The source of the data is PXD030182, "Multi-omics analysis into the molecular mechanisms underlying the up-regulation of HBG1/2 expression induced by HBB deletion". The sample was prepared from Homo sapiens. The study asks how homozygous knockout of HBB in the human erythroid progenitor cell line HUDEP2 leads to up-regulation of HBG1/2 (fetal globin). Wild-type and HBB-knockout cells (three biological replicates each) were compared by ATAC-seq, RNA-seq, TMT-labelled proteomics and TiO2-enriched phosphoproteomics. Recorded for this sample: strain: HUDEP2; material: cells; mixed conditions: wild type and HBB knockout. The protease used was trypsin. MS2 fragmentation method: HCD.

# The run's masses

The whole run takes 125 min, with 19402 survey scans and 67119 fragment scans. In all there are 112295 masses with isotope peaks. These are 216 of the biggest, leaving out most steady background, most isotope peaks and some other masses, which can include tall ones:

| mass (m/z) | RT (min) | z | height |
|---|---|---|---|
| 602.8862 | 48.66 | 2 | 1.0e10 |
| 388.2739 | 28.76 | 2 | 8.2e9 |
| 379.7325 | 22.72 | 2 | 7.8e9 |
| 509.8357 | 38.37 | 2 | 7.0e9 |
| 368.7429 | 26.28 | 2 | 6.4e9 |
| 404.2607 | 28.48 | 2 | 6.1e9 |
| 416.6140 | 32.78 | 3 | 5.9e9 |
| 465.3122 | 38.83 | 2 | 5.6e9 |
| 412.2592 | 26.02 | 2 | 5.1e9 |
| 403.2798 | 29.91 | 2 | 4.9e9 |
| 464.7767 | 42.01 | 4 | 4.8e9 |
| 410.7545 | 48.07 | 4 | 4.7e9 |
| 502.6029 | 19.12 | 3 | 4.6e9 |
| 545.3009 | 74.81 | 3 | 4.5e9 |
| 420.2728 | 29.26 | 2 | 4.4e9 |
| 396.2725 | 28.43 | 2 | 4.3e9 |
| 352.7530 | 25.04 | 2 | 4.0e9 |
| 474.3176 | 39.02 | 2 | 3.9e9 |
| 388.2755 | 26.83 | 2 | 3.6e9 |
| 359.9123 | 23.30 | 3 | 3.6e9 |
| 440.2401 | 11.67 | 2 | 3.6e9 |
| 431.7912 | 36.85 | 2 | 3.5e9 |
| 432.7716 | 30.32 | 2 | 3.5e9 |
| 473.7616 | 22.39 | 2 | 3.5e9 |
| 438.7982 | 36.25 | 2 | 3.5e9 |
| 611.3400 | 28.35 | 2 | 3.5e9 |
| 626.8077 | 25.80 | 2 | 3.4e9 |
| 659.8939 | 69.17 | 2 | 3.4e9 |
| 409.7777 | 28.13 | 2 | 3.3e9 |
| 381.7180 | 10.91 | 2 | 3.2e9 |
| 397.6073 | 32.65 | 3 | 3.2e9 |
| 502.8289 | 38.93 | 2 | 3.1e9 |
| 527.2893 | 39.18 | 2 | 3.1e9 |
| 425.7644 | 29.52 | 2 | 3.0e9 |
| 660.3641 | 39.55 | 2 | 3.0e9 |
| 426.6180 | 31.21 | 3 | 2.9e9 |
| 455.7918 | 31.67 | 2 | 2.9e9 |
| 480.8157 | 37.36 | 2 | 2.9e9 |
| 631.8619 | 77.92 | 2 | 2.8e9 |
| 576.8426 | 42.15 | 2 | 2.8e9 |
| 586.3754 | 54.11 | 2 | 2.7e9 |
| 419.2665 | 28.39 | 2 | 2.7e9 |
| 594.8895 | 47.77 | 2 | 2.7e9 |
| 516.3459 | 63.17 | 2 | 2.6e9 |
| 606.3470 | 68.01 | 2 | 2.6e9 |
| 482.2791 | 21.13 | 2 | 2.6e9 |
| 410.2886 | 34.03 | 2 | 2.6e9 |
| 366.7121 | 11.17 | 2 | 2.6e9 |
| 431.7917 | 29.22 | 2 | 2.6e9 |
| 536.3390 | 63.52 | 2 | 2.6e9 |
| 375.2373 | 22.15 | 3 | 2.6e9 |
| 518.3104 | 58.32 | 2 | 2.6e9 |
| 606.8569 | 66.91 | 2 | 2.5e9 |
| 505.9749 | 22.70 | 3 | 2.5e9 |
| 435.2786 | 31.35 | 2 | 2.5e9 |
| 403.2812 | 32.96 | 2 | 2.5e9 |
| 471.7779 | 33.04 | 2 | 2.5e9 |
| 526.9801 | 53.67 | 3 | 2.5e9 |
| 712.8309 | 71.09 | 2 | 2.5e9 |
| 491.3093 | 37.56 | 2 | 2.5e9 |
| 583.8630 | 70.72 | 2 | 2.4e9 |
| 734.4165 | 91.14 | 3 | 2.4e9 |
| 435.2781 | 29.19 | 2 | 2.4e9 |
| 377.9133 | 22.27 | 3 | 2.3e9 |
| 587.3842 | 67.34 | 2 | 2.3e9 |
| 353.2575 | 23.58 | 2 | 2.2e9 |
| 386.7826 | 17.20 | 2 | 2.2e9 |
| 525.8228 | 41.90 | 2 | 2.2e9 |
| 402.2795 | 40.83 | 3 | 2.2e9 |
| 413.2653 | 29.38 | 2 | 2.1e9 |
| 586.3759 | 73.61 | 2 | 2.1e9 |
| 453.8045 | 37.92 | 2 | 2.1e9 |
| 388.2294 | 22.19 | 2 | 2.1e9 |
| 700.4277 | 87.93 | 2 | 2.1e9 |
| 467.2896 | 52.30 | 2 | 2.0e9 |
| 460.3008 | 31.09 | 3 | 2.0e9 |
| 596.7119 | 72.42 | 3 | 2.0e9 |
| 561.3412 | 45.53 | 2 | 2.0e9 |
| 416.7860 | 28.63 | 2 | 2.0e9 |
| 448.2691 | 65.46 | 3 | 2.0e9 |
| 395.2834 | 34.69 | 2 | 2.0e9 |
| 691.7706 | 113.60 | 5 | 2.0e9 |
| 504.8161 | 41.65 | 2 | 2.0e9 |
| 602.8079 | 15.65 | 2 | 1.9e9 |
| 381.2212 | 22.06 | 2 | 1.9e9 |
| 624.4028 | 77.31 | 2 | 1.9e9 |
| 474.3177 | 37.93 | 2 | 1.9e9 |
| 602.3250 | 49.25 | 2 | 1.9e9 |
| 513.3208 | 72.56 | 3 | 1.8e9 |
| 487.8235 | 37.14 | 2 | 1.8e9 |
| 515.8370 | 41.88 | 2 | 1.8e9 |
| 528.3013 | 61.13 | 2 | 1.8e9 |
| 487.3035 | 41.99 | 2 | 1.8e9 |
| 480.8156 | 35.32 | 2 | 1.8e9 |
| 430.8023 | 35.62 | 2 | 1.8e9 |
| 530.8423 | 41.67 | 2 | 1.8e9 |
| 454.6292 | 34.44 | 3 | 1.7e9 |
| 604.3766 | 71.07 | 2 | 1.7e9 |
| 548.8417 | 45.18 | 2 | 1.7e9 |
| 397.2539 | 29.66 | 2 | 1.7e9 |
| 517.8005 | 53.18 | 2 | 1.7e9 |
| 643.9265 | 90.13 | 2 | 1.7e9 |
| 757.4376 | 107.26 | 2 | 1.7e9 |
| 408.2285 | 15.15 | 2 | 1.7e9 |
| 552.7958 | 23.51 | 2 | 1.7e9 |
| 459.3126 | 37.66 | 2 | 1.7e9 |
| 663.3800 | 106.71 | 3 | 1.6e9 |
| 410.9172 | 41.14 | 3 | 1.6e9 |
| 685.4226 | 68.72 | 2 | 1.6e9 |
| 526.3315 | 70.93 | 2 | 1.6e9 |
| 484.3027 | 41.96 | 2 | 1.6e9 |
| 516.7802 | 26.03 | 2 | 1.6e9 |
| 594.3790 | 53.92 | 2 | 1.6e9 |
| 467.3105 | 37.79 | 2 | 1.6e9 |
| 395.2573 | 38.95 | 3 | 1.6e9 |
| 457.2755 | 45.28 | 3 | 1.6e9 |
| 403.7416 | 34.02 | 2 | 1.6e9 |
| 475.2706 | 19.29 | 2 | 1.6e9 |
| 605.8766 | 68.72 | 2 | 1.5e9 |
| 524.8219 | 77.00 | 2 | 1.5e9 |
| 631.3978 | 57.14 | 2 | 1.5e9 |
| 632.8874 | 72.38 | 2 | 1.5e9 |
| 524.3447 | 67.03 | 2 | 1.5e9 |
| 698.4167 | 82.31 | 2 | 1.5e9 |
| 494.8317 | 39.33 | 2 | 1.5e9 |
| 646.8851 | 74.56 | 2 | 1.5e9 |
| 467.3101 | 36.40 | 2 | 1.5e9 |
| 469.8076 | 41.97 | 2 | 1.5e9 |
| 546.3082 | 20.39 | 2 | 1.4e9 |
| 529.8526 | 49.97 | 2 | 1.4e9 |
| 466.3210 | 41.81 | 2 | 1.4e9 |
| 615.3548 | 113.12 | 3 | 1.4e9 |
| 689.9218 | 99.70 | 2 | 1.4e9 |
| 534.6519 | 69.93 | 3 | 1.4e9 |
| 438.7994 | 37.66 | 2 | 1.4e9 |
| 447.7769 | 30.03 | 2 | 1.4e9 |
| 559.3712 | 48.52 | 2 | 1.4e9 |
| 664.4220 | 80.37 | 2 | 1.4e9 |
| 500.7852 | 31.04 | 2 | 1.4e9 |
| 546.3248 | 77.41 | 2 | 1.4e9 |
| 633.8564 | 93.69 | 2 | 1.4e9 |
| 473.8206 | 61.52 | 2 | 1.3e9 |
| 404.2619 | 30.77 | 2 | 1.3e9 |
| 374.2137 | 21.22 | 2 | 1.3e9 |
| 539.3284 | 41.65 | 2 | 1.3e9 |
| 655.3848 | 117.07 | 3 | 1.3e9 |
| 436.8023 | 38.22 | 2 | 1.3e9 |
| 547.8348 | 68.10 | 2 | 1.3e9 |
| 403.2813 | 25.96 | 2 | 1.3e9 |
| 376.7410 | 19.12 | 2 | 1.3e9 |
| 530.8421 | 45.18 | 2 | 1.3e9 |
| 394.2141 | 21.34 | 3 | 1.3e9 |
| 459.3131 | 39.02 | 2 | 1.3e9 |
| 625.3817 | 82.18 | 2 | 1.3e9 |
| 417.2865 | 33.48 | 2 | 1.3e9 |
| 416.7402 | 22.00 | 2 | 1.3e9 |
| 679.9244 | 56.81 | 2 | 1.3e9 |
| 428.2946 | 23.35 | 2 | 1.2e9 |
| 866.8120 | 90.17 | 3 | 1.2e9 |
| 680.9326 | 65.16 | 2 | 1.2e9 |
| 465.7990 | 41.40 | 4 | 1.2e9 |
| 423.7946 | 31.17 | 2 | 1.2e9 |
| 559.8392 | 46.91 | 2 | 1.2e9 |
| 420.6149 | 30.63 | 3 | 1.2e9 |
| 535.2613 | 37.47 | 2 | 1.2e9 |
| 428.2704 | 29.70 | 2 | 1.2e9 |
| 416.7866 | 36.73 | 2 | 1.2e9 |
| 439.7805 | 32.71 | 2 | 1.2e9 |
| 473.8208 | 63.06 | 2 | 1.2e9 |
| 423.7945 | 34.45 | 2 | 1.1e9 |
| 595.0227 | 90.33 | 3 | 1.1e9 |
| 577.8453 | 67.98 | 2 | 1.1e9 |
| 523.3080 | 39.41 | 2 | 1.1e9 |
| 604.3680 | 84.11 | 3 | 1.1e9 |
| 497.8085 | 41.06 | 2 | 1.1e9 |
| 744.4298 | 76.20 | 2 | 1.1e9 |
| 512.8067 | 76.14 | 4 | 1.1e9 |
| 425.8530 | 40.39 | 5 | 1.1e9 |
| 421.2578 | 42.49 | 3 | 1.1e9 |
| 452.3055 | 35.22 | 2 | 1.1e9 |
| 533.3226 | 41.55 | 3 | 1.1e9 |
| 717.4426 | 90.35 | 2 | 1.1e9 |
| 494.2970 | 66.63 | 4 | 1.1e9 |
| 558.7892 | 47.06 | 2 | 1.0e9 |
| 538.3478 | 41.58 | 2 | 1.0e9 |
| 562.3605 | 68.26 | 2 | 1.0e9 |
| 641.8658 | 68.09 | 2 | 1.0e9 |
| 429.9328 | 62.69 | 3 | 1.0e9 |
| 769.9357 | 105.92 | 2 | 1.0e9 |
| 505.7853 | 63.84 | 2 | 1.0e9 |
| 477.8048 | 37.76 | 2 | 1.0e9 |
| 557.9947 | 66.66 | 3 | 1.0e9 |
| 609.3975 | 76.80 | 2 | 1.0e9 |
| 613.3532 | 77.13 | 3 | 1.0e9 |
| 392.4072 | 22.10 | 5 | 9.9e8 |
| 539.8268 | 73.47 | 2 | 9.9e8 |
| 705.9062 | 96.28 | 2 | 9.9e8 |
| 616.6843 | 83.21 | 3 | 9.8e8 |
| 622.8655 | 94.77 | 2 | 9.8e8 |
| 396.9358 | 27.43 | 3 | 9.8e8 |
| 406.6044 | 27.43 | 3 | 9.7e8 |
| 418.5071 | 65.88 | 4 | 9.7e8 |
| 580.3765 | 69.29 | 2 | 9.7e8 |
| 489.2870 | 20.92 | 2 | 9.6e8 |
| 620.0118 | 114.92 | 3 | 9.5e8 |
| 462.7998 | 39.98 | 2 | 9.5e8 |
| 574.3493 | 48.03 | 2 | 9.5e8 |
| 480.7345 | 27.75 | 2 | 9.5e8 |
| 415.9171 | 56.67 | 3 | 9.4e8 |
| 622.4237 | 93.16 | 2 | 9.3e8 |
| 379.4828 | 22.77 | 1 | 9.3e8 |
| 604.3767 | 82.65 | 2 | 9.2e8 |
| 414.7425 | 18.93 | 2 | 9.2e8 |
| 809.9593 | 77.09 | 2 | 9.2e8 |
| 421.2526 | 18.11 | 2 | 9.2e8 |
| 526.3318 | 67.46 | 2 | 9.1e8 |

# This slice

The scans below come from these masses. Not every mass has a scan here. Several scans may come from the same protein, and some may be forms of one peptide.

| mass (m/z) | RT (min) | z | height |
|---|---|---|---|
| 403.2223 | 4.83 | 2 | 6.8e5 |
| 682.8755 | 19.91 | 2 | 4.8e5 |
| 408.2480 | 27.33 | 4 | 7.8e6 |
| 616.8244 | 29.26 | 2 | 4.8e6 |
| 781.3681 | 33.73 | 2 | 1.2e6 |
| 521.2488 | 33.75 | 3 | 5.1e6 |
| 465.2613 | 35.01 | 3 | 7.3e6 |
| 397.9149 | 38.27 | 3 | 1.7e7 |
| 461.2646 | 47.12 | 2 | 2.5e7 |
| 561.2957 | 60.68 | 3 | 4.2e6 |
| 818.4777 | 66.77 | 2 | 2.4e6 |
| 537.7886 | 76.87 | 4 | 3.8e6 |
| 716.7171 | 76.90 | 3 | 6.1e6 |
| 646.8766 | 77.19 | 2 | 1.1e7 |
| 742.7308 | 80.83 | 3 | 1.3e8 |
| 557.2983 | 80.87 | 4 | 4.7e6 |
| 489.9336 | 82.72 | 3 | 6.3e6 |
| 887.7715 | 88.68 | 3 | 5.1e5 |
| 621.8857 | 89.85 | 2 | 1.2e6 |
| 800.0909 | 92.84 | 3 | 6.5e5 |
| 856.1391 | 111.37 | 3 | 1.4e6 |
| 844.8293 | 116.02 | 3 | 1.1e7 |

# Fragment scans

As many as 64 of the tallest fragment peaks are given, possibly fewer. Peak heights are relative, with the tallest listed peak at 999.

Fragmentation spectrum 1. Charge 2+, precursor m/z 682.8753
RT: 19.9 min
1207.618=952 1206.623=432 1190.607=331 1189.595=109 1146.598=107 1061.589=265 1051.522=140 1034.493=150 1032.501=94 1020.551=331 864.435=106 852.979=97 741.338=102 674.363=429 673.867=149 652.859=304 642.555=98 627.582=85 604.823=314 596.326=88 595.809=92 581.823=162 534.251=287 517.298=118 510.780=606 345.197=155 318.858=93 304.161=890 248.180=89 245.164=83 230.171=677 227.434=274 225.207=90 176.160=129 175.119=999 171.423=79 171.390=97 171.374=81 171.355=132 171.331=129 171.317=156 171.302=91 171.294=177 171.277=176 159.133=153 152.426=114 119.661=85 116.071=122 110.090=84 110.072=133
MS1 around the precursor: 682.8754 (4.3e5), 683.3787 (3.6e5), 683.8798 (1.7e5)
ID: [TMT6plex]-DK[TMT6plex]ETEER (prob. 80%)
Interpreted peaks:
1207.618=952[n/a] 1206.623=432[n/a] 1190.607=331[n/a] 1189.595=109[n/a] 1146.598=107[n/a] 1061.589=265[b5] 1051.522=140[n/a] 1034.493=150[n/a] 1032.501=94[n/a] 1020.551=331[y6] 864.435=106[n/a] 852.979=97[n/a] 741.338=102[n/a] 674.363=429[precursor-17^2] 673.867=149[precursor-18^2] 652.859=304[n/a] 642.555=98[n/a] 627.582=85[n/a] 604.823=314[n/a] 596.326=88[n/a] 595.809=92[n/a] 581.823=162[n/a] 534.251=287[y4] 517.298=118[n/a] 510.780=606[y6^2] 345.197=155[b1] 318.858=93[n/a] 304.161=890[y2] 248.180=89[n/a] 245.164=83[n/a] 230.171=677[intact tag] 227.434=274[n/a] 225.207=90[n/a] 176.160=129[n/a] 175.119=999[y1] 171.423=79[n/a] 171.390=97[n/a] 171.374=81[n/a] 171.355=132[n/a] 171.331=129[n/a] 171.317=156[n/a] 171.302=91[n/a] 171.294=177[n/a] 171.277=176[n/a] 159.133=153[n/a] 152.426=114[n/a] 119.661=85[n/a] 116.071=122[n/a] 110.090=84[n/a] 110.072=133[n/a]

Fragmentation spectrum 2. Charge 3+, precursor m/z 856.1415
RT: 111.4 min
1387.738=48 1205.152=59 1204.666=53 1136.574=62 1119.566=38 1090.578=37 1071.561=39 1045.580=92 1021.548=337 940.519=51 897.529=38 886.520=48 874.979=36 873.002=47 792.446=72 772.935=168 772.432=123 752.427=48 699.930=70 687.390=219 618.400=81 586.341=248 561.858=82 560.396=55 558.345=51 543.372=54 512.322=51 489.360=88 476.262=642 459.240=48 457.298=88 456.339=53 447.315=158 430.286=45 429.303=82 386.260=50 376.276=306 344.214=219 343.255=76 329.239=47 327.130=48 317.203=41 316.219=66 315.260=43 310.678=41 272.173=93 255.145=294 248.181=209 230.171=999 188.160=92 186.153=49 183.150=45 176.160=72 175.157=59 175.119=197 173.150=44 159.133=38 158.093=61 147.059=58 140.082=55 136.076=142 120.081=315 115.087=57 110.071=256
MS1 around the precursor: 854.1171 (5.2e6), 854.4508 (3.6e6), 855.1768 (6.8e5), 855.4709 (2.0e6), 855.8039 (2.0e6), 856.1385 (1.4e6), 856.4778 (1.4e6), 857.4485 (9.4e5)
ID: [+229.1629]-NLETPLC[+71.0371]K[+229.1629]N[+0.9840]GFLLDGFPR as its M+2 isotope (prob. 90%)
Interpreted peaks:
1387.738=48[n/a] 1205.152=59[n/a] 1204.666=53[n/a] 1136.574=62[y10] 1119.566=38[n/a] 1090.578=37[n/a] 1071.561=39[n/a] 1045.580=92[n/a] 1021.548=337[y9] 940.519=51[n/a] 897.529=38[b6] 886.520=48[n/a] 874.979=36[n/a] 873.002=47[n/a] 792.446=72[n/a] 772.935=168[b9^2 13C] 772.432=123[b9^2] 752.427=48[n/a] 699.930=70[n/a] 687.390=219[b4] 618.400=81[n/a] 586.341=248[b3] 561.858=82[n/a] 560.396=55[n/a] 558.345=51[a3] 543.372=54[n/a] 512.322=51[n/a] 489.360=88[n/a] 476.262=642[y4] 459.240=48[y4-17] 457.298=88[b2] 456.339=53[n/a] 447.315=158[n/a] 430.286=45[n/a] 429.303=82[a2] 386.260=50[n/a] 376.276=306[n/a] 344.214=219[b1] 343.255=76[n/a] 329.239=47[n/a] 327.130=48[n/a] 317.203=41[n/a] 316.219=66[a1] 315.260=43[n/a] 310.678=41[n/a] 272.173=93[y2] 255.145=294[y2-17] 248.181=209[n/a] 230.171=999[intact tag] 188.160=92[n/a] 186.153=49[n/a] 183.150=45[n/a] 176.160=72[n/a] 175.157=59[n/a] 175.119=197[y1] 173.150=44[n/a] 159.133=38[n/a] 158.093=61[y1-17] 147.059=58[n/a] 140.082=55[n/a] 136.076=142[n/a] 120.081=315[imm(F)] 115.087=57[n/a] 110.071=256[n/a]

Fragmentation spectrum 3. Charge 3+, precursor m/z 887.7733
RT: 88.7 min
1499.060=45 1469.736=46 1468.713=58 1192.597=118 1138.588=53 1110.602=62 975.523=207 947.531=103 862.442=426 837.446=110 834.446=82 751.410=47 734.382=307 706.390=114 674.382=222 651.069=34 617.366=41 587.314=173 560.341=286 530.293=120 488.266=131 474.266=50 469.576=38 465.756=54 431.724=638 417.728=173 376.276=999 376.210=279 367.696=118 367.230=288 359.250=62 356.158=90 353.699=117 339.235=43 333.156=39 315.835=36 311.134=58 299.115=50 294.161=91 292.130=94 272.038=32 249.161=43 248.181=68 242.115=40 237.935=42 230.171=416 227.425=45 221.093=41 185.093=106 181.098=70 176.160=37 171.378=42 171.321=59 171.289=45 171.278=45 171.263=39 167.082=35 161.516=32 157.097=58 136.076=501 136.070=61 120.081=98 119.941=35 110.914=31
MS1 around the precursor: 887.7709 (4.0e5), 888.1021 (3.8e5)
ID: no peptide assigned

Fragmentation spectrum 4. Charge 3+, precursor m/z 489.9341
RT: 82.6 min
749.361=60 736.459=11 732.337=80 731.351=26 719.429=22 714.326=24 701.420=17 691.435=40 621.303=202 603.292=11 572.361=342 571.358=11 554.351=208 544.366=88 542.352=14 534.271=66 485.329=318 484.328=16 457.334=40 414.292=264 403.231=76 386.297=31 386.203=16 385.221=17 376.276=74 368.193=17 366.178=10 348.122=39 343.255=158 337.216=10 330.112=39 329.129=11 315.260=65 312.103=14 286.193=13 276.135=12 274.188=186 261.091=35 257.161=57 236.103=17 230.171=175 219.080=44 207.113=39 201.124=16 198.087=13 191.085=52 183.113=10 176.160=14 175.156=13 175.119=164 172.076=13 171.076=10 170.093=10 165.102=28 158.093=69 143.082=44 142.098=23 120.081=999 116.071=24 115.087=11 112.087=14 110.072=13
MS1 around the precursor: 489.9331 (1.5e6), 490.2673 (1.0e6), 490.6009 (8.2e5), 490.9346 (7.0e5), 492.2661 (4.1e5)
ID: [TMT6plex]-LAASFQSMEVR (prob. 99%)
Interpreted peaks:
749.361=60[y6] 736.459=11[n/a] 732.337=80[y6-17] 731.351=26[y6-18] 719.429=22[b5] 714.326=24[n/a] 701.420=17[b5-18] 691.435=40[a5] 621.303=202[y5] 603.292=11[y5-18] 572.361=342[b4] 571.358=11[n/a] 554.351=208[b4-18] 544.366=88[a4] 542.352=14[n/a] 534.271=66[y4] 485.329=318[b3] 484.328=16[n/a] 457.334=40[a3] 414.292=264[b2] 403.231=76[y3] 386.297=31[a2] 386.203=16[y3-17] 385.221=17[y3-18] 376.276=74[n/a] 368.193=17[n/a] 366.178=10[y6-18^2] 348.122=39[int SME] 343.255=158[b1] 337.216=10[n/a] 330.112=39[int SME-18] 329.129=11[n/a] 315.260=65[a1] 312.103=14[n/a] 286.193=13[n/a] 276.135=12[int FQ] 274.188=186[y2] 261.091=35[int ME] 257.161=57[y2-17] 236.103=17[n/a] 230.171=175[intact tag] 219.080=44[int SM] 207.113=39[n/a] 201.124=16[n/a] 198.087=13[n/a] 191.085=52[int SM-28] 183.113=10[n/a] 176.160=14[n/a] 175.156=13[n/a] 175.119=164[y1] 172.076=13[n/a] 171.076=10[n/a] 170.093=10[n/a] 165.102=28[n/a] 158.093=69[y1-17] 143.082=44[int AA] 142.098=23[n/a] 120.081=999[imm(F)] 116.071=24[n/a] 115.087=11[int AA-28] 112.087=14[imm(R-17)] 110.072=13[n/a]

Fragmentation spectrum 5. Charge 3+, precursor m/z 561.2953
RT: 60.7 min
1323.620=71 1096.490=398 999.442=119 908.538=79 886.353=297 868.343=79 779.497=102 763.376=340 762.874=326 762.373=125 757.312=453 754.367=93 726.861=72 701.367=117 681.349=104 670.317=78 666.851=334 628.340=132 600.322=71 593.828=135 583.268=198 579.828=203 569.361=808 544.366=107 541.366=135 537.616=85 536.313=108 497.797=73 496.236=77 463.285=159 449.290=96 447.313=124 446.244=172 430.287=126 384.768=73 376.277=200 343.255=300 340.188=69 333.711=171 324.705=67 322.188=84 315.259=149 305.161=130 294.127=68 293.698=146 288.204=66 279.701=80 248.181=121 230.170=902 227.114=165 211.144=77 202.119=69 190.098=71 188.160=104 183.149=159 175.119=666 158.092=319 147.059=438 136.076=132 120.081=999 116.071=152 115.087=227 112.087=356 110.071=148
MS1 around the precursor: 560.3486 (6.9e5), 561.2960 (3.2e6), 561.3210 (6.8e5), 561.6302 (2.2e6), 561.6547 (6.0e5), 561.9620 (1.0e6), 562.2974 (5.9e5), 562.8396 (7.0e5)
ID: [+229.1629]-LSRPLEC[+71.0371]SC[+71.0371]FR (prob. 90%)
Interpreted peaks:
1323.620=71[n/a] 1096.490=398[y8] 999.442=119[y7] 908.538=79[b6-17] 886.353=297[y6] 868.343=79[y6-18] 779.497=102[b5-17] 763.376=340[n/a] 762.874=326[n/a] 762.373=125[n/a] 757.312=453[y5] 754.367=93[n/a] 726.861=72[n/a] 701.367=117[n/a] 681.349=104[n/a] 670.317=78[y10^2] 666.851=334[n/a] 628.340=132[n/a] 600.322=71[n/a] 593.828=135[b8^2] 583.268=198[y4] 579.828=203[n/a] 569.361=808[b3-17] 544.366=107[n/a] 541.366=135[n/a] 537.616=85[n/a] 536.313=108[n/a] 497.797=73[n/a] 496.236=77[y3] 463.285=159[b6^2] 449.290=96[n/a] 447.313=124[n/a] 446.244=172[n/a] 430.287=126[b2] 384.768=73[n/a] 376.277=200[n/a] 343.255=300[b1] 340.188=69[int PLE] 333.711=171[b4-17^2] 324.705=67[n/a] 322.188=84[y2] 315.259=149[a1] 305.161=130[y2-17] 294.127=68[n/a] 293.698=146[b3^2] 288.204=66[n/a] 279.701=80[n/a] 248.181=121[n/a] 230.170=902[intact tag] 227.114=165[n/a] 211.144=77[int PL] 202.119=69[n/a] 190.098=71[n/a] 188.160=104[n/a] 183.149=159[int PL-28] 175.119=666[y1] 158.092=319[y1-17] 147.059=438[n/a] 136.076=132[n/a] 120.081=999[imm(F)] 116.071=152[n/a] 115.087=227[n/a] 112.087=356[imm(R-17)] 110.071=148[n/a]

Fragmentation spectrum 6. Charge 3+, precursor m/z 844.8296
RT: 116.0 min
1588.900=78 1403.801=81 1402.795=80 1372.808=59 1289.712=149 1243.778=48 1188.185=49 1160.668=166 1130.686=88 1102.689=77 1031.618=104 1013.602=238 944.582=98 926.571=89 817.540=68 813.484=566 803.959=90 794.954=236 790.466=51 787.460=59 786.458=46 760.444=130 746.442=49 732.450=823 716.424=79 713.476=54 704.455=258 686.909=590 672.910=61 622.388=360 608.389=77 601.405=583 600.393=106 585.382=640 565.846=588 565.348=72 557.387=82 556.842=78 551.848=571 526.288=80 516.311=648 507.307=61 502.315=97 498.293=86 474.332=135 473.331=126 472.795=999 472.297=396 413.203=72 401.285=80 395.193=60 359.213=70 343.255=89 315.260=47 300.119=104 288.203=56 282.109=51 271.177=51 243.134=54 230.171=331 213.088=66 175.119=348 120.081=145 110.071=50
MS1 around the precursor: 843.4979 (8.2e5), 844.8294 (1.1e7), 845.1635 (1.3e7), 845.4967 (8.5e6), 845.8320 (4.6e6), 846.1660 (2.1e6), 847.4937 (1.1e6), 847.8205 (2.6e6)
ID: [TMT6plex]-EK[TMT6plex]LDSVIEFSIPDSLLIR (prob. 99%)
Interpreted peaks:
1588.900=78[y14] 1403.801=81[y12 13C] 1402.795=80[y12] 1372.808=59[b8] 1289.712=149[y11] 1243.778=48[b7] 1188.185=49[n/a] 1160.668=166[y10] 1130.686=88[b6] 1102.689=77[a6] 1031.618=104[b5] 1013.602=238[y9] 944.582=98[b4] 926.571=89[y8] 817.540=68[n/a] 813.484=566[y7] 803.959=90[b10^2] 794.954=236[y14^2] 790.466=51[n/a] 787.460=59[n/a] 786.458=46[n/a] 760.444=130[b9^2] 746.442=49[n/a] 732.450=823[n/a] 716.424=79[n/a] 713.476=54[n/a] 704.455=258[n/a] 686.909=590[b8^2] 672.910=61[n/a] 622.388=360[b7^2] 608.389=77[n/a] 601.405=583[y5] 600.393=106[n/a] 585.382=640[n/a] 565.846=588[b6^2] 565.348=72[n/a] 557.387=82[n/a] 556.842=78[b6-18^2] 551.848=571[n/a] 526.288=80[int PDSLL] 516.311=648[b5^2] 507.307=61[y9^2] 502.315=97[n/a] 498.293=86[n/a] 474.332=135[n/a] 473.331=126[n/a] 472.795=999[b4^2] 472.297=396[n/a] 413.203=72[int SIPD] 401.285=80[y3] 395.193=60[n/a] 359.213=70[b1] 343.255=89[n/a] 315.260=47[n/a] 300.119=104[int PDS] 288.203=56[y2] 282.109=51[int PDS-18] 271.177=51[y2-17] 243.134=54[int IE] 230.171=331[intact tag] 213.088=66[int PD] 175.119=348[y1] 120.081=145[imm(F)] 110.071=50[n/a]

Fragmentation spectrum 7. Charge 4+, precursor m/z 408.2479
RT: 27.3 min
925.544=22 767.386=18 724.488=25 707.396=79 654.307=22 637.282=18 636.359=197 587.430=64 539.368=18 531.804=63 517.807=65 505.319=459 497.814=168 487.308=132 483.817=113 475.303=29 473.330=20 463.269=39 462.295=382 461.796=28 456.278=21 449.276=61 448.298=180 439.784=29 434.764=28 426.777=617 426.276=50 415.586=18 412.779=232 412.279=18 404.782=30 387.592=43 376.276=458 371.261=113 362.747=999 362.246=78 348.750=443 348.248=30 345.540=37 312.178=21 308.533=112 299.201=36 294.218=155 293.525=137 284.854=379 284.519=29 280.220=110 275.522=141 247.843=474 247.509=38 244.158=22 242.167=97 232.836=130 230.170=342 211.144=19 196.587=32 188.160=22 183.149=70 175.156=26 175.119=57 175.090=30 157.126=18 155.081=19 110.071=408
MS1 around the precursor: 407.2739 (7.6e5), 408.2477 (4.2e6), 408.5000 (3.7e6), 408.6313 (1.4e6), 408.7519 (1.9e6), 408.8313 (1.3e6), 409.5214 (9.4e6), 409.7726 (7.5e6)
ID: [TMT6plex]-K[TMT6plex]HQAAMEK[TMT6plex] (prob. 99%)
Interpreted peaks:
925.544=22[n/a] 767.386=18[n/a] 724.488=25[b2] 707.396=79[y4] 654.307=22[n/a] 637.282=18[n/a] 636.359=197[y3] 587.430=64[b1] 539.368=18[n/a] 531.804=63[n/a] 517.807=65[n/a] 505.319=459[y2] 497.814=168[b5^2] 487.308=132[y2-18] 483.817=113[n/a] 475.303=29[n/a] 473.330=20[n/a] 463.269=39[n/a] 462.295=382[b4^2] 461.796=28[n/a] 456.278=21[n/a] 449.276=61[n/a] 448.298=180[n/a] 439.784=29[n/a] 434.764=28[n/a] 426.777=617[b3^2] 426.276=50[n/a] 415.586=18[n/a] 412.779=232[n/a] 412.279=18[n/a] 404.782=30[n/a] 387.592=43[n/a] 376.276=458[y1] 371.261=113[n/a] 362.747=999[b2^2] 362.246=78[n/a] 348.750=443[n/a] 348.248=30[n/a] 345.540=37[n/a] 312.178=21[n/a] 308.533=112[b4^3] 299.201=36[n/a] 294.218=155[b1^2] 293.525=137[n/a] 284.854=379[b3^3] 284.519=29[n/a] 280.220=110[n/a] 275.522=141[n/a] 247.843=474[n/a] 247.509=38[n/a] 244.158=22[y2-18^2] 242.167=97[b2^3] 232.836=130[n/a] 230.170=342[intact tag] 211.144=19[n/a] 196.587=32[n/a] 188.160=22[n/a] 183.149=70[n/a] 175.156=26[n/a] 175.119=57[n/a] 175.090=30[n/a] 157.126=18[n/a] 155.081=19[n/a] 110.071=408[imm(H)]

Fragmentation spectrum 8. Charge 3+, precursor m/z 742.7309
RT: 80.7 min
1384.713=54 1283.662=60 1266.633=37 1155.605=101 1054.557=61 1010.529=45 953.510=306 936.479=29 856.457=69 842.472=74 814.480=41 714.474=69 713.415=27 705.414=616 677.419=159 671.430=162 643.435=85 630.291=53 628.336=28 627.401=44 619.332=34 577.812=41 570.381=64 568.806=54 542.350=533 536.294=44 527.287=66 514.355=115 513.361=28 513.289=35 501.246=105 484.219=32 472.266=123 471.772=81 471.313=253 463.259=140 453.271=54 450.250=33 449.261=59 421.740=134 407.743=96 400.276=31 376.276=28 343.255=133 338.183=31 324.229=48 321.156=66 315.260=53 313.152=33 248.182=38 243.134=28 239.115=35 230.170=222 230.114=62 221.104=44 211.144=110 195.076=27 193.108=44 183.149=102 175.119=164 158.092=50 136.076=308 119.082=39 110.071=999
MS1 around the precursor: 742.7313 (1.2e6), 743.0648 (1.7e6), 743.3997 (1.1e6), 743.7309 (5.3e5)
ID: [TMT6plex]-LQAYHTQTTPLIEYYR (prob. 99%)
Interpreted peaks:
1384.713=54[y11] 1283.662=60[y10] 1266.633=37[y10-17] 1155.605=101[y9] 1054.557=61[y8] 1010.529=45[n/a] 953.510=306[y7] 936.479=29[y7-17] 856.457=69[y6] 842.472=74[b5] 814.480=41[a5] 714.474=69[n/a] 713.415=27[n/a] 705.414=616[b4] 677.419=159[a4] 671.430=162[n/a] 643.435=85[n/a] 630.291=53[y4] 628.336=28[b9-18^2] 627.401=44[n/a] 619.332=34[n/a] 577.812=41[b8-18^2] 570.381=64[n/a] 568.806=54[n/a] 542.350=533[b3] 536.294=44[b7^2] 527.287=66[b7-18^2] 514.355=115[a3] 513.361=28[n/a] 513.289=35[n/a] 501.246=105[y3] 484.219=32[y3-17] 472.266=123[b6^2] 471.772=81[n/a] 471.313=253[b2] 463.259=140[b6-18^2] 453.271=54[int PLIE] 450.250=33[n/a] 449.261=59[n/a] 421.740=134[b5^2] 407.743=96[n/a] 400.276=31[n/a] 376.276=28[n/a] 343.255=133[b1] 338.183=31[y2] 324.229=48[int PLI] 321.156=66[y2-17] 315.260=53[a1] 313.152=33[n/a] 248.182=38[n/a] 243.134=28[int IE] 239.115=35[int HT] 230.170=222[intact tag] 230.114=62[int TQ] 221.104=44[int HT-18] 211.144=110[int PL] 195.076=27[n/a] 193.108=44[n/a] 183.149=102[int PL-28] 175.119=164[y1] 158.092=50[y1-17] 136.076=308[imm(Y)] 119.082=39[n/a] 110.071=999[imm(H)]

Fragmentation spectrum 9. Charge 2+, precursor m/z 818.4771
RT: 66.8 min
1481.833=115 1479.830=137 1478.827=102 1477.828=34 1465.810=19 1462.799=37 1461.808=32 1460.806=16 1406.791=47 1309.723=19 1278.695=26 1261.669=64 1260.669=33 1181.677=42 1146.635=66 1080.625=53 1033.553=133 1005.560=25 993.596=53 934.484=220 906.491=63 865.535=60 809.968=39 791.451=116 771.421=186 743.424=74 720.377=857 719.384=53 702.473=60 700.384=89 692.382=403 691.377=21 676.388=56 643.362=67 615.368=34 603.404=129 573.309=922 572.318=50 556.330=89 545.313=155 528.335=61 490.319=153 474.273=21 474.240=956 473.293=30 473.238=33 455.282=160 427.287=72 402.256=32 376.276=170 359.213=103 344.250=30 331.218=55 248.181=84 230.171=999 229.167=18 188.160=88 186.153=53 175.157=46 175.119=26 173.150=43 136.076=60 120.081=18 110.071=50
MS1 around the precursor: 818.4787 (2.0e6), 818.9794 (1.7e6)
ID: unassigned

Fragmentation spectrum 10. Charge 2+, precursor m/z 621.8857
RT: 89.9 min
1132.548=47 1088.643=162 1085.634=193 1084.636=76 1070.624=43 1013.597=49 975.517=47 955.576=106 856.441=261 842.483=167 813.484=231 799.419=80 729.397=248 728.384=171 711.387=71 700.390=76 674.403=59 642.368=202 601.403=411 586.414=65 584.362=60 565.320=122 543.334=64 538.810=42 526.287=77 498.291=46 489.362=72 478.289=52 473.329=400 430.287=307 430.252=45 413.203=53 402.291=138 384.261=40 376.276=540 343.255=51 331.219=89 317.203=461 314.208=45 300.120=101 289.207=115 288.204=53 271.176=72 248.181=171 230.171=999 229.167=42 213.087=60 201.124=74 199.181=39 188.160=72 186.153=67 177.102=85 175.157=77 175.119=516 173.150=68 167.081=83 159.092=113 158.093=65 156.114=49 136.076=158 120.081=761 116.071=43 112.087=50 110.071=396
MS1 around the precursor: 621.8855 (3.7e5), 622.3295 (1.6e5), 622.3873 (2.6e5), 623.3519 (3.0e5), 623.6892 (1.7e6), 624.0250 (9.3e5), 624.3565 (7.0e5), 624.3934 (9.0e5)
Relative to scan 6, the neutral mass is about 1289.71 Da lighter. Recurring here: scan 6's y1, y2, y5 and y7.
ID: [TMT6plex]-SIPDSLLIR (prob. 99%)
Interpreted peaks:
1132.548=47[n/a] 1088.643=162[n/a] 1085.634=193[n/a] 1084.636=76[n/a] 1070.624=43[n/a] 1013.597=49[n/a] 975.517=47[n/a] 955.576=106[b7] 856.441=261[n/a] 842.483=167[b6] 813.484=231[y7] 799.419=80[n/a] 729.397=248[b5] 728.384=171[n/a] 711.387=71[b5-18] 700.390=76[n/a] 674.403=59[n/a] 642.368=202[b4] 601.403=411[y5] 586.414=65[n/a] 584.362=60[n/a] 565.320=122[n/a] 543.334=64[n/a] 538.810=42[n/a] 526.287=77[int PDSLL] 498.291=46[n/a] 489.362=72[n/a] 478.289=52[n/a] 473.329=400[n/a] 430.287=307[b2] 430.252=45[n/a] 413.203=53[int IPDS] 402.291=138[a2] 384.261=40[y3-17] 376.276=540[n/a] 343.255=51[n/a] 331.219=89[n/a] 317.203=461[b1] 314.208=45[int SLL] 300.120=101[int PDS] 289.207=115[a1] 288.204=53[y2] 271.176=72[y2-17] 248.181=171[n/a] 230.171=999[intact tag] 229.167=42[n/a] 213.087=60[n/a] 201.124=74[n/a] 199.181=39[n/a] 188.160=72[n/a] 186.153=67[n/a] 177.102=85[n/a] 175.157=77[n/a] 175.119=516[y1] 173.150=68[n/a] 167.081=83[n/a] 159.092=113[n/a] 158.093=65[y1-17] 156.114=49[n/a] 136.076=158[n/a] 120.081=761[n/a] 116.071=43[n/a] 112.087=50[imm(R-17)] 110.071=396[n/a]

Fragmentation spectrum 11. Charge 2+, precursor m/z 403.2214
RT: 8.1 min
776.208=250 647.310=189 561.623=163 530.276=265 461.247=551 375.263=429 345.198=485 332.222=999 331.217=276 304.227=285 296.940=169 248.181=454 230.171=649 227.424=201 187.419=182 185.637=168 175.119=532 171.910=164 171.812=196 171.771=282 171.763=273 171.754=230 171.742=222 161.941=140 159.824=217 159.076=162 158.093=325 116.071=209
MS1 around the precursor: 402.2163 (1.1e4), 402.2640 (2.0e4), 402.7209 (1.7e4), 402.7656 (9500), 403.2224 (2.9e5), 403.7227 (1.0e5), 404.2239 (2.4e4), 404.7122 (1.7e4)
ID: unidentified

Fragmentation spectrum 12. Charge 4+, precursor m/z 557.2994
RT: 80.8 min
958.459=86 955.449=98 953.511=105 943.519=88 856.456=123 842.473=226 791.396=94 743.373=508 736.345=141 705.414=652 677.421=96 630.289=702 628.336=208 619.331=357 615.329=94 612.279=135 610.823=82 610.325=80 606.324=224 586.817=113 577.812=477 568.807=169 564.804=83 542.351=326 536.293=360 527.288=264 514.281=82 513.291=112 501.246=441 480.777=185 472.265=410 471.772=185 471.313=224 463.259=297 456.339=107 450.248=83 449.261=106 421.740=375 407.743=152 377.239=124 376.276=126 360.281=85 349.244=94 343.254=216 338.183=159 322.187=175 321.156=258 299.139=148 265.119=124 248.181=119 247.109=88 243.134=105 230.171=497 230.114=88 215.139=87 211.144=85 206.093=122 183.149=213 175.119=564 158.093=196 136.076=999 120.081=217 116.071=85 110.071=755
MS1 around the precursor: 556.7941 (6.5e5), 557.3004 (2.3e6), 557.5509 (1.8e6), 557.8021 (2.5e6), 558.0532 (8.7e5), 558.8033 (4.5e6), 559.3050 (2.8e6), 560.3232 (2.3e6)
The same neutral mass as scan 8, in a different charge state and at about the same time. The peaks in common include that scan's b6^2, b7^2, y1, y2, y3, y4, y6 and y7.
ID: [TMT6plex]-LQAYHTQTTPLIEYYR (prob. 99%)
Interpreted peaks:
958.459=86[n/a] 955.449=98[n/a] 953.511=105[y7] 943.519=88[b6] 856.456=123[y6] 842.473=226[b5] 791.396=94[n/a] 743.373=508[y5] 736.345=141[n/a] 705.414=652[b4] 677.421=96[a4] 630.289=702[y4] 628.336=208[b9-18^2] 619.331=357[n/a] 615.329=94[n/a] 612.279=135[y4-18] 610.823=82[n/a] 610.325=80[n/a] 606.324=224[n/a] 586.817=113[b8^2] 577.812=477[b8-18^2] 568.807=169[n/a] 564.804=83[n/a] 542.351=326[b3] 536.293=360[b7^2] 527.288=264[b7-18^2] 514.281=82[n/a] 513.291=112[n/a] 501.246=441[y3] 480.777=185[n/a] 472.265=410[b6^2] 471.772=185[n/a] 471.313=224[b2] 463.259=297[b6-18^2] 456.339=107[n/a] 450.248=83[n/a] 449.261=106[n/a] 421.740=375[b5^2] 407.743=152[n/a] 377.239=124[n/a] 376.276=126[n/a] 360.281=85[n/a] 349.244=94[n/a] 343.254=216[b1] 338.183=159[y2] 322.187=175[n/a] 321.156=258[y2-17] 299.139=148[n/a] 265.119=124[n/a] 248.181=119[n/a] 247.109=88[n/a] 243.134=105[int IE] 230.171=497[intact tag] 230.114=88[int TQ] 215.139=87[int IE-28] 211.144=85[int PL] 206.093=122[n/a] 183.149=213[int PL-28] 175.119=564[y1] 158.093=196[y1-17] 136.076=999[imm(Y)] 120.081=217[n/a] 116.071=85[n/a] 110.071=755[imm(H)]

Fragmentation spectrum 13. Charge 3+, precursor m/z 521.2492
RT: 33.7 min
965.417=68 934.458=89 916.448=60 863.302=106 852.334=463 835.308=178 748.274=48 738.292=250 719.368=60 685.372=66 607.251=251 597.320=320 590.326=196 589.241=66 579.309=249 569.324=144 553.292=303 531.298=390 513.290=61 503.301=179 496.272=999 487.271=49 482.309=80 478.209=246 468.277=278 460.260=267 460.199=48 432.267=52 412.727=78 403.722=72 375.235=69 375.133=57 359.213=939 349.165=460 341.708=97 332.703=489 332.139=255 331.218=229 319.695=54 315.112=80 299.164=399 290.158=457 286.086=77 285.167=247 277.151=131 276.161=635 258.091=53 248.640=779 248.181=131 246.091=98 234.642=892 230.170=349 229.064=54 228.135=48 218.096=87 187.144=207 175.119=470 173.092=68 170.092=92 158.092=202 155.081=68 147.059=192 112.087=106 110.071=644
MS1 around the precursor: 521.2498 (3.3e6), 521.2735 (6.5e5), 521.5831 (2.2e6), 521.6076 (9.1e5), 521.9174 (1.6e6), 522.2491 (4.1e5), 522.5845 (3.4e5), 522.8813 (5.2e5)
ID: [+229.1629]-EHTINMEEC[+71.0371]R (prob. 90%)
Interpreted peaks:
965.417=68[y7] 934.458=89[n/a] 916.448=60[n/a] 863.302=106[n/a] 852.334=463[y6] 835.308=178[y6-17] 748.274=48[n/a] 738.292=250[y5] 719.368=60[n/a] 685.372=66[n/a] 607.251=251[y4] 597.320=320[b3] 590.326=196[n/a] 589.241=66[y4-18] 579.309=249[b3-18] 569.324=144[a3] 553.292=303[n/a] 531.298=390[n/a] 513.290=61[n/a] 503.301=179[n/a] 496.272=999[b2] 487.271=49[n/a] 482.309=80[n/a] 478.209=246[y3] 468.277=278[a2] 460.260=267[n/a] 460.199=48[y3-18] 432.267=52[n/a] 412.727=78[b5^2] 403.722=72[b5-18^2] 375.235=69[n/a] 375.133=57[int NME] 359.213=939[b1] 349.165=460[y2] 341.708=97[n/a] 332.703=489[n/a] 332.139=255[y2-17] 331.218=229[a1] 319.695=54[n/a] 315.112=80[n/a] 299.164=399[b3^2] 290.158=457[b3-18^2] 286.086=77[n/a] 285.167=247[n/a] 277.151=131[n/a] 276.161=635[n/a] 258.091=53[n/a] 248.640=779[b2^2] 248.181=131[n/a] 246.091=98[int NM] 234.642=892[n/a] 230.170=349[intact tag] 229.064=54[n/a] 228.135=48[int IN] 218.096=87[int NM-28] 187.144=207[n/a] 175.119=470[y1] 173.092=68[n/a] 170.092=92[n/a] 158.092=202[y1-17] 155.081=68[n/a] 147.059=192[n/a] 112.087=106[imm(R-17)] 110.071=644[imm(H)]

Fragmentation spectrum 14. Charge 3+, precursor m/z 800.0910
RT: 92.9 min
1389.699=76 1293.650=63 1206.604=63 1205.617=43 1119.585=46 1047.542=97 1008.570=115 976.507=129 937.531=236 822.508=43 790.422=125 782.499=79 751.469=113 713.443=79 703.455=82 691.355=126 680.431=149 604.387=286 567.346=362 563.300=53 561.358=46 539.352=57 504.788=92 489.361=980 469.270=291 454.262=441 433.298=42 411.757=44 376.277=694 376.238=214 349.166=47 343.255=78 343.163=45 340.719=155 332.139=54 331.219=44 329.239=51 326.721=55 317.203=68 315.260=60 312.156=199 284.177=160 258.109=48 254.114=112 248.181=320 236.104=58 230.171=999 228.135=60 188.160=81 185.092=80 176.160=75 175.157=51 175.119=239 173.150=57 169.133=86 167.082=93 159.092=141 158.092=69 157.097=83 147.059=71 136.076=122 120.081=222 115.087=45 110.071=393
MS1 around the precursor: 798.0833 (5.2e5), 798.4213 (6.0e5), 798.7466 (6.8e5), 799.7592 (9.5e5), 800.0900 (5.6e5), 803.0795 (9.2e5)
ID: [+229.1629]-SHLLAADAPSSAAWVQTLC[+71.0371]R as its M+1 isotope (prob. 90%)
Interpreted peaks:
1389.699=76[y12] 1293.650=63[n/a] 1206.604=63[n/a] 1205.617=43[y10] 1119.585=46[n/a] 1047.542=97[y8] 1008.570=115[b8] 976.507=129[y7] 937.531=236[b7] 822.508=43[b6] 790.422=125[y6] 782.499=79[n/a] 751.469=113[b5] 713.443=79[n/a] 703.455=82[n/a] 691.355=126[y5] 680.431=149[b4] 604.387=286[n/a] 567.346=362[b3] 563.300=53[y4] 561.358=46[n/a] 539.352=57[a3] 504.788=92[b8^2] 489.361=980[n/a] 469.270=291[b7^2] 454.262=441[b2] 433.298=42[n/a] 411.757=44[b6^2] 376.277=694[n/a] 376.238=214[b5^2] 349.166=47[y2] 343.255=78[n/a] 343.163=45[int APSS] 340.719=155[b4^2] 332.139=54[y2-17] 331.219=44[n/a] 329.239=51[n/a] 326.721=55[n/a] 317.203=68[b1] 315.260=60[n/a] 312.156=199[n/a] 284.177=160[b3^2] 258.109=48[int AAD] 254.114=112[n/a] 248.181=320[n/a] 236.104=58[n/a] 230.171=999[intact tag] 228.135=60[int VQ] 188.160=81[n/a] 185.092=80[int PS] 176.160=75[n/a] 175.157=51[n/a] 175.119=239[y1] 173.150=57[n/a] 169.133=86[n/a] 167.082=93[int PS-18] 159.092=141[imm(W)] 158.092=69[y1-17] 157.097=83[int PS-28] 147.059=71[n/a] 136.076=122[n/a] 120.081=222[n/a] 115.087=45[n/a] 110.071=393[imm(H)]

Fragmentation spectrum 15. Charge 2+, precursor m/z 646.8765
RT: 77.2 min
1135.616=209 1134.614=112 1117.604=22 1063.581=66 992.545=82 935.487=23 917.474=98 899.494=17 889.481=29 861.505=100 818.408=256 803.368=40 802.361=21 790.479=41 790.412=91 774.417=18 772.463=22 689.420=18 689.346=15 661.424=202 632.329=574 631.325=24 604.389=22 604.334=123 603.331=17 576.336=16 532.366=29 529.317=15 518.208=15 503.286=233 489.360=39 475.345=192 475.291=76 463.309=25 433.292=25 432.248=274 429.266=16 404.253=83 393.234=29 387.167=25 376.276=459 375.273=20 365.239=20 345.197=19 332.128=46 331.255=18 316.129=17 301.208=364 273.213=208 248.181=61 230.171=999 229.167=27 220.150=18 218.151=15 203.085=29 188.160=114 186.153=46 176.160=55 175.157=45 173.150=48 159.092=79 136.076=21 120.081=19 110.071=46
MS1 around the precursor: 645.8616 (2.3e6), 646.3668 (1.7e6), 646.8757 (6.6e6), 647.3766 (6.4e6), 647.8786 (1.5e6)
ID: [TMT6plex]-AMAEWVK[TMT6plex] (prob. 99%)
Interpreted peaks:
1135.616=209[n/a] 1134.614=112[n/a] 1117.604=22[n/a] 1063.581=66[n/a] 992.545=82[y6] 935.487=23[n/a] 917.474=98[b6] 899.494=17[n/a] 889.481=29[a6] 861.505=100[y5] 818.408=256[b5] 803.368=40[n/a] 802.361=21[n/a] 790.479=41[n/a] 790.412=91[a5] 774.417=18[n/a] 772.463=22[y4-18] 689.420=18[n/a] 689.346=15[n/a] 661.424=202[y3] 632.329=574[b4] 631.325=24[n/a] 604.389=22[n/a] 604.334=123[a4] 603.331=17[n/a] 576.336=16[n/a] 532.366=29[n/a] 529.317=15[n/a] 518.208=15[int MAEW] 503.286=233[b3] 489.360=39[n/a] 475.345=192[y2] 475.291=76[a3] 463.309=25[n/a] 433.292=25[n/a] 432.248=274[b2] 429.266=16[n/a] 404.253=83[a2] 393.234=29[n/a] 387.167=25[int AEW] 376.276=459[y1] 375.273=20[n/a] 365.239=20[n/a] 345.197=19[n/a] 332.128=46[int MAE] 331.255=18[n/a] 316.129=17[int EW] 301.208=364[b1] 273.213=208[a1] 248.181=61[n/a] 230.171=999[intact tag] 229.167=27[n/a] 220.150=18[n/a] 218.151=15[n/a] 203.085=29[int MA] 188.160=114[n/a] 186.153=46[n/a] 176.160=55[n/a] 175.157=45[n/a] 173.150=48[n/a] 159.092=79[imm(W)] 136.076=21[n/a] 120.081=19[n/a] 110.071=46[n/a]

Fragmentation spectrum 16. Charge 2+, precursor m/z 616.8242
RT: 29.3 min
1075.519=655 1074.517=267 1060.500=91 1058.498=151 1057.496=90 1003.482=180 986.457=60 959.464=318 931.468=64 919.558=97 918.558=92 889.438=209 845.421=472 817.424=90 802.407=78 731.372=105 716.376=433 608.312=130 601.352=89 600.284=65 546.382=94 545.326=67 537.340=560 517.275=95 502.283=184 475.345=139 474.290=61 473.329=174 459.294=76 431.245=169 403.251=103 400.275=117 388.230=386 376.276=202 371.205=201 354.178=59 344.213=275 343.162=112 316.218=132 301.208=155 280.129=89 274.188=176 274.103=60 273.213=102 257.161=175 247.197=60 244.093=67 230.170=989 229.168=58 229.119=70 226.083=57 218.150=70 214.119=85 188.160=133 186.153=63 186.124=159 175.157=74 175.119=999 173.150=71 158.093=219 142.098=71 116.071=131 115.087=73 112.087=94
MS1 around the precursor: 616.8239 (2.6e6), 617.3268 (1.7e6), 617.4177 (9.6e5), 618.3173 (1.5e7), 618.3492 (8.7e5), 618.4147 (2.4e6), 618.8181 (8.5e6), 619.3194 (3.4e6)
ID: [TMT6plex]-NSADVENVR (prob. 98%)
Interpreted peaks:
1075.519=655[n/a] 1074.517=267[n/a] 1060.500=91[n/a] 1058.498=151[n/a] 1057.496=90[n/a] 1003.482=180[n/a] 986.457=60[n/a] 959.464=318[b7] 931.468=64[a7] 919.558=97[n/a] 918.558=92[n/a] 889.438=209[y8] 845.421=472[b6] 817.424=90[a6] 802.407=78[y7] 731.372=105[y6] 716.376=433[b5] 608.312=130[precursor-17^2] 601.352=89[n/a] 600.284=65[b4-17] 546.382=94[n/a] 545.326=67[n/a] 537.340=560[n/a] 517.275=95[y4] 502.283=184[b3] 475.345=139[n/a] 474.290=61[a3] 473.329=174[n/a] 459.294=76[n/a] 431.245=169[b2] 403.251=103[a2] 400.275=117[n/a] 388.230=386[y3] 376.276=202[n/a] 371.205=201[y3-17] 354.178=59[n/a] 344.213=275[b1] 343.162=112[int VEN] 316.218=132[a1] 301.208=155[n/a] 280.129=89[n/a] 274.188=176[y2] 274.103=60[int SAD] 273.213=102[n/a] 257.161=175[y2-17] 247.197=60[n/a] 244.093=67[int EN] 230.170=989[intact tag] 229.168=58[n/a] 229.119=70[int VE] 226.083=57[int EN-18] 218.150=70[n/a] 214.119=85[int NV] 188.160=133[n/a] 186.153=63[n/a] 186.124=159[int NV-28] 175.157=74[n/a] 175.119=999[y1] 173.150=71[n/a] 158.093=219[y1-17] 142.098=71[n/a] 116.071=131[n/a] 115.087=73[n/a] 112.087=94[imm(R-17)]

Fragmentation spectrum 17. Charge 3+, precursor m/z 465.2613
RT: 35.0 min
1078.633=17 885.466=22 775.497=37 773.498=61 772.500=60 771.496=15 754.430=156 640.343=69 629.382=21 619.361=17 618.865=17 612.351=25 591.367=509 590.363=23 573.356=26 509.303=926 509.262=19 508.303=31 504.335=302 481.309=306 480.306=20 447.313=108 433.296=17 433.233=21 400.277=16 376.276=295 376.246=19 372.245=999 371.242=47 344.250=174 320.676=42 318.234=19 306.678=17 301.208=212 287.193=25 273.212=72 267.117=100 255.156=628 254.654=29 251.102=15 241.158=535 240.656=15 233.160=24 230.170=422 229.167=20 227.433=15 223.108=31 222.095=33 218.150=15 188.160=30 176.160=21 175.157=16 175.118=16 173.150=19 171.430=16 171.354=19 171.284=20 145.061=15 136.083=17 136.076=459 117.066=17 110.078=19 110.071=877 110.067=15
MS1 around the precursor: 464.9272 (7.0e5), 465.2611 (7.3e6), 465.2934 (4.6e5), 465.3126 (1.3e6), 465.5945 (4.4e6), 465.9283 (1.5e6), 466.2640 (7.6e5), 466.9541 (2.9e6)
ID: [TMT6plex]-AAHMYSGAK[TMT6plex] (prob. 99%)
Interpreted peaks:
1078.633=17[n/a] 885.466=22[y6] 775.497=37[n/a] 773.498=61[n/a] 772.500=60[n/a] 771.496=15[n/a] 754.430=156[y5] 640.343=69[b4] 629.382=21[n/a] 619.361=17[n/a] 618.865=17[n/a] 612.351=25[a4] 591.367=509[y4] 590.363=23[n/a] 573.356=26[y4-18] 509.303=926[b3] 509.262=19[n/a] 508.303=31[n/a] 504.335=302[y3] 481.309=306[a3] 480.306=20[n/a] 447.313=108[y2] 433.296=17[n/a] 433.233=21[n/a] 400.277=16[n/a] 376.276=295[y1] 376.246=19[n/a] 372.245=999[b2] 371.242=47[n/a] 344.250=174[a2] 320.676=42[b4^2] 318.234=19[n/a] 306.678=17[n/a] 301.208=212[b1] 287.193=25[n/a] 273.212=72[a1] 267.117=100[n/a] 255.156=628[b3^2] 254.654=29[n/a] 251.102=15[int YS] 241.158=535[n/a] 240.656=15[n/a] 233.160=24[n/a] 230.170=422[intact tag] 229.167=20[n/a] 227.433=15[n/a] 223.108=31[int YS-28] 222.095=33[n/a] 218.150=15[n/a] 188.160=30[n/a] 176.160=21[n/a] 175.157=16[n/a] 175.118=16[n/a] 173.150=19[n/a] 171.430=16[n/a] 171.354=19[n/a] 171.284=20[n/a] 145.061=15[int SG] 136.083=17[n/a] 136.076=459[imm(Y)] 117.066=17[int SG-28] 110.078=19[n/a] 110.071=877[imm(H)] 110.067=15[n/a]

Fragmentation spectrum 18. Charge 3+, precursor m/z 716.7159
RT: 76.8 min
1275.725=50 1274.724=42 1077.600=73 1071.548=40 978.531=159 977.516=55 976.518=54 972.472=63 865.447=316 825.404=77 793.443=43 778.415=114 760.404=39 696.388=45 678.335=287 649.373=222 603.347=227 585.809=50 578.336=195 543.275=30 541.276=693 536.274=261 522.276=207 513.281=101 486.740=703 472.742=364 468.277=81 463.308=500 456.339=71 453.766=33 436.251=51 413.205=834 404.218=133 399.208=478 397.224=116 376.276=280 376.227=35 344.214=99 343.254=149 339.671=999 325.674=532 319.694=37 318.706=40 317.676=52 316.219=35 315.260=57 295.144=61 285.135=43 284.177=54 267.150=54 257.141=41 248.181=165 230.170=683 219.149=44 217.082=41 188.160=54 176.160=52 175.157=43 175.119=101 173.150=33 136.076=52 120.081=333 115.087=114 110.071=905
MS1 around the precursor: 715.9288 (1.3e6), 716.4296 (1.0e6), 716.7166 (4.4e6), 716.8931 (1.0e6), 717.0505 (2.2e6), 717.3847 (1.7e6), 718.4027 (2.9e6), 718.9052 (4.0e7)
ID: [+229.1629]-C[+71.0371]HHFFVVLSEADSK[+229.1629] (prob. 90%)
Interpreted peaks:
1275.725=50[n/a] 1274.724=42[n/a] 1077.600=73[y8] 1071.548=40[b6] 978.531=159[y7] 977.516=55[n/a] 976.518=54[n/a] 972.472=63[b5] 865.447=316[y6] 825.404=77[b4] 793.443=43[n/a] 778.415=114[y5] 760.404=39[y5-18] 696.388=45[n/a] 678.335=287[b3] 649.373=222[y4] 603.347=227[n/a] 585.809=50[b7^2] 578.336=195[y3] 543.275=30[n/a] 541.276=693[b2] 536.274=261[b6^2] 522.276=207[n/a] 513.281=101[a2] 486.740=703[b5^2] 472.742=364[n/a] 468.277=81[n/a] 463.308=500[y2] 456.339=71[n/a] 453.766=33[n/a] 436.251=51[n/a] 413.205=834[b4^2] 404.218=133[b1] 399.208=478[n/a] 397.224=116[n/a] 376.276=280[y1] 376.227=35[n/a] 344.214=99[n/a] 343.254=149[n/a] 339.671=999[b3^2] 325.674=532[n/a] 319.694=37[n/a] 318.706=40[n/a] 317.676=52[n/a] 316.219=35[n/a] 315.260=57[n/a] 295.144=61[int FF] 285.135=43[int HF] 284.177=54[n/a] 267.150=54[int FF-28] 257.141=41[int HF-28] 248.181=165[n/a] 230.170=683[intact tag] 219.149=44[n/a] 217.082=41[int SE] 188.160=54[n/a] 176.160=52[n/a] 175.157=43[n/a] 175.119=101[n/a] 173.150=33[n/a] 136.076=52[n/a] 120.081=333[imm(F)] 115.087=114[n/a] 110.071=905[imm(H)]

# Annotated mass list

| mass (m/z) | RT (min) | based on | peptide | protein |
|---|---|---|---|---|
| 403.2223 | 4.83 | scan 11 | not assigned | - |
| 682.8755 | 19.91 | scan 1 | [TMT6plex]-DK[TMT6plex]ETEER (uncertain) | SDE2, if the peptide is right |
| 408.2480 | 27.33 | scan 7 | [TMT6plex]-K[TMT6plex]HQAAMEK[TMT6plex] | TAOK1 |
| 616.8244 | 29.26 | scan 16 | [TMT6plex]-NSADVENVR | TMEM131 |
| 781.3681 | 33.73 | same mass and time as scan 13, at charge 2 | [+229.1629]-EHTINMEEC[+71.0371]R | IFI35 |
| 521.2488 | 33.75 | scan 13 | [+229.1629]-EHTINMEEC[+71.0371]R | IFI35 |
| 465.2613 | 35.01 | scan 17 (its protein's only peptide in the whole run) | [TMT6plex]-AAHMYSGAK[TMT6plex] | BUD13 (rests on one peptide) |
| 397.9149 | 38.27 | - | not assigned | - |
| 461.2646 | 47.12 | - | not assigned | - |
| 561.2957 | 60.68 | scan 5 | [+229.1629]-LSRPLEC[+71.0371]SC[+71.0371]FR | RRAGB |
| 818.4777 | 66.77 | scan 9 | not assigned | - |
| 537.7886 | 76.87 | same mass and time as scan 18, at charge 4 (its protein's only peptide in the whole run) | [+229.1629]-C[+71.0371]HHFFVVLSEADSK[+229.1629] | CLPX (rests on one peptide) |
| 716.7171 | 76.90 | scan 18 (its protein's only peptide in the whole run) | [+229.1629]-C[+71.0371]HHFFVVLSEADSK[+229.1629] | CLPX (rests on one peptide) |
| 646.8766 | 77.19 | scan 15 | [TMT6plex]-AMAEWVK[TMT6plex] | SDE2 |
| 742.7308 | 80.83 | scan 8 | [TMT6plex]-LQAYHTQTTPLIEYYR | AK2 |
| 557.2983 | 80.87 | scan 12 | [TMT6plex]-LQAYHTQTTPLIEYYR | AK2 |
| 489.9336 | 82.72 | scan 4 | [TMT6plex]-LAASFQSMEVR | RRAGB (or a close relative) |
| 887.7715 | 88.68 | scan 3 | not assigned | - |
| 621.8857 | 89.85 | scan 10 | [TMT6plex]-SIPDSLLIR | AK2 |
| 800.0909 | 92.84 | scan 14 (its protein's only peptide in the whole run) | [+229.1629]-SHLLAADAPSSAAWVQTLC[+71.0371]R as its M+1 isotope | DOK1 (rests on one peptide) |
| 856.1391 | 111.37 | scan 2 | [+229.1629]-NLETPLC[+71.0371]K[+229.1629]N[+0.9840]GFLLDGFPR as its M+2 isotope | AK2 |
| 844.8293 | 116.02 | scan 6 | [TMT6plex]-EK[TMT6plex]LDSVIEFSIPDSLLIR | AK2 |

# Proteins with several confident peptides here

- Scans 2, 6, 8, 10 and 12: 4 peptides of Adenylate kinase 2, mitochondrial (AK2, P54819). These scans cover residues 86-103, 120-137 and 187-202 of its 239 residues.
- Scans 4 and 5: 2 peptides of Ras-related GTP-binding protein B (RRAGB, Q5VZM2). These scans cover residues 212-222 and 306-316 of its 374 residues. 1 of the peptides could also come from a close relative.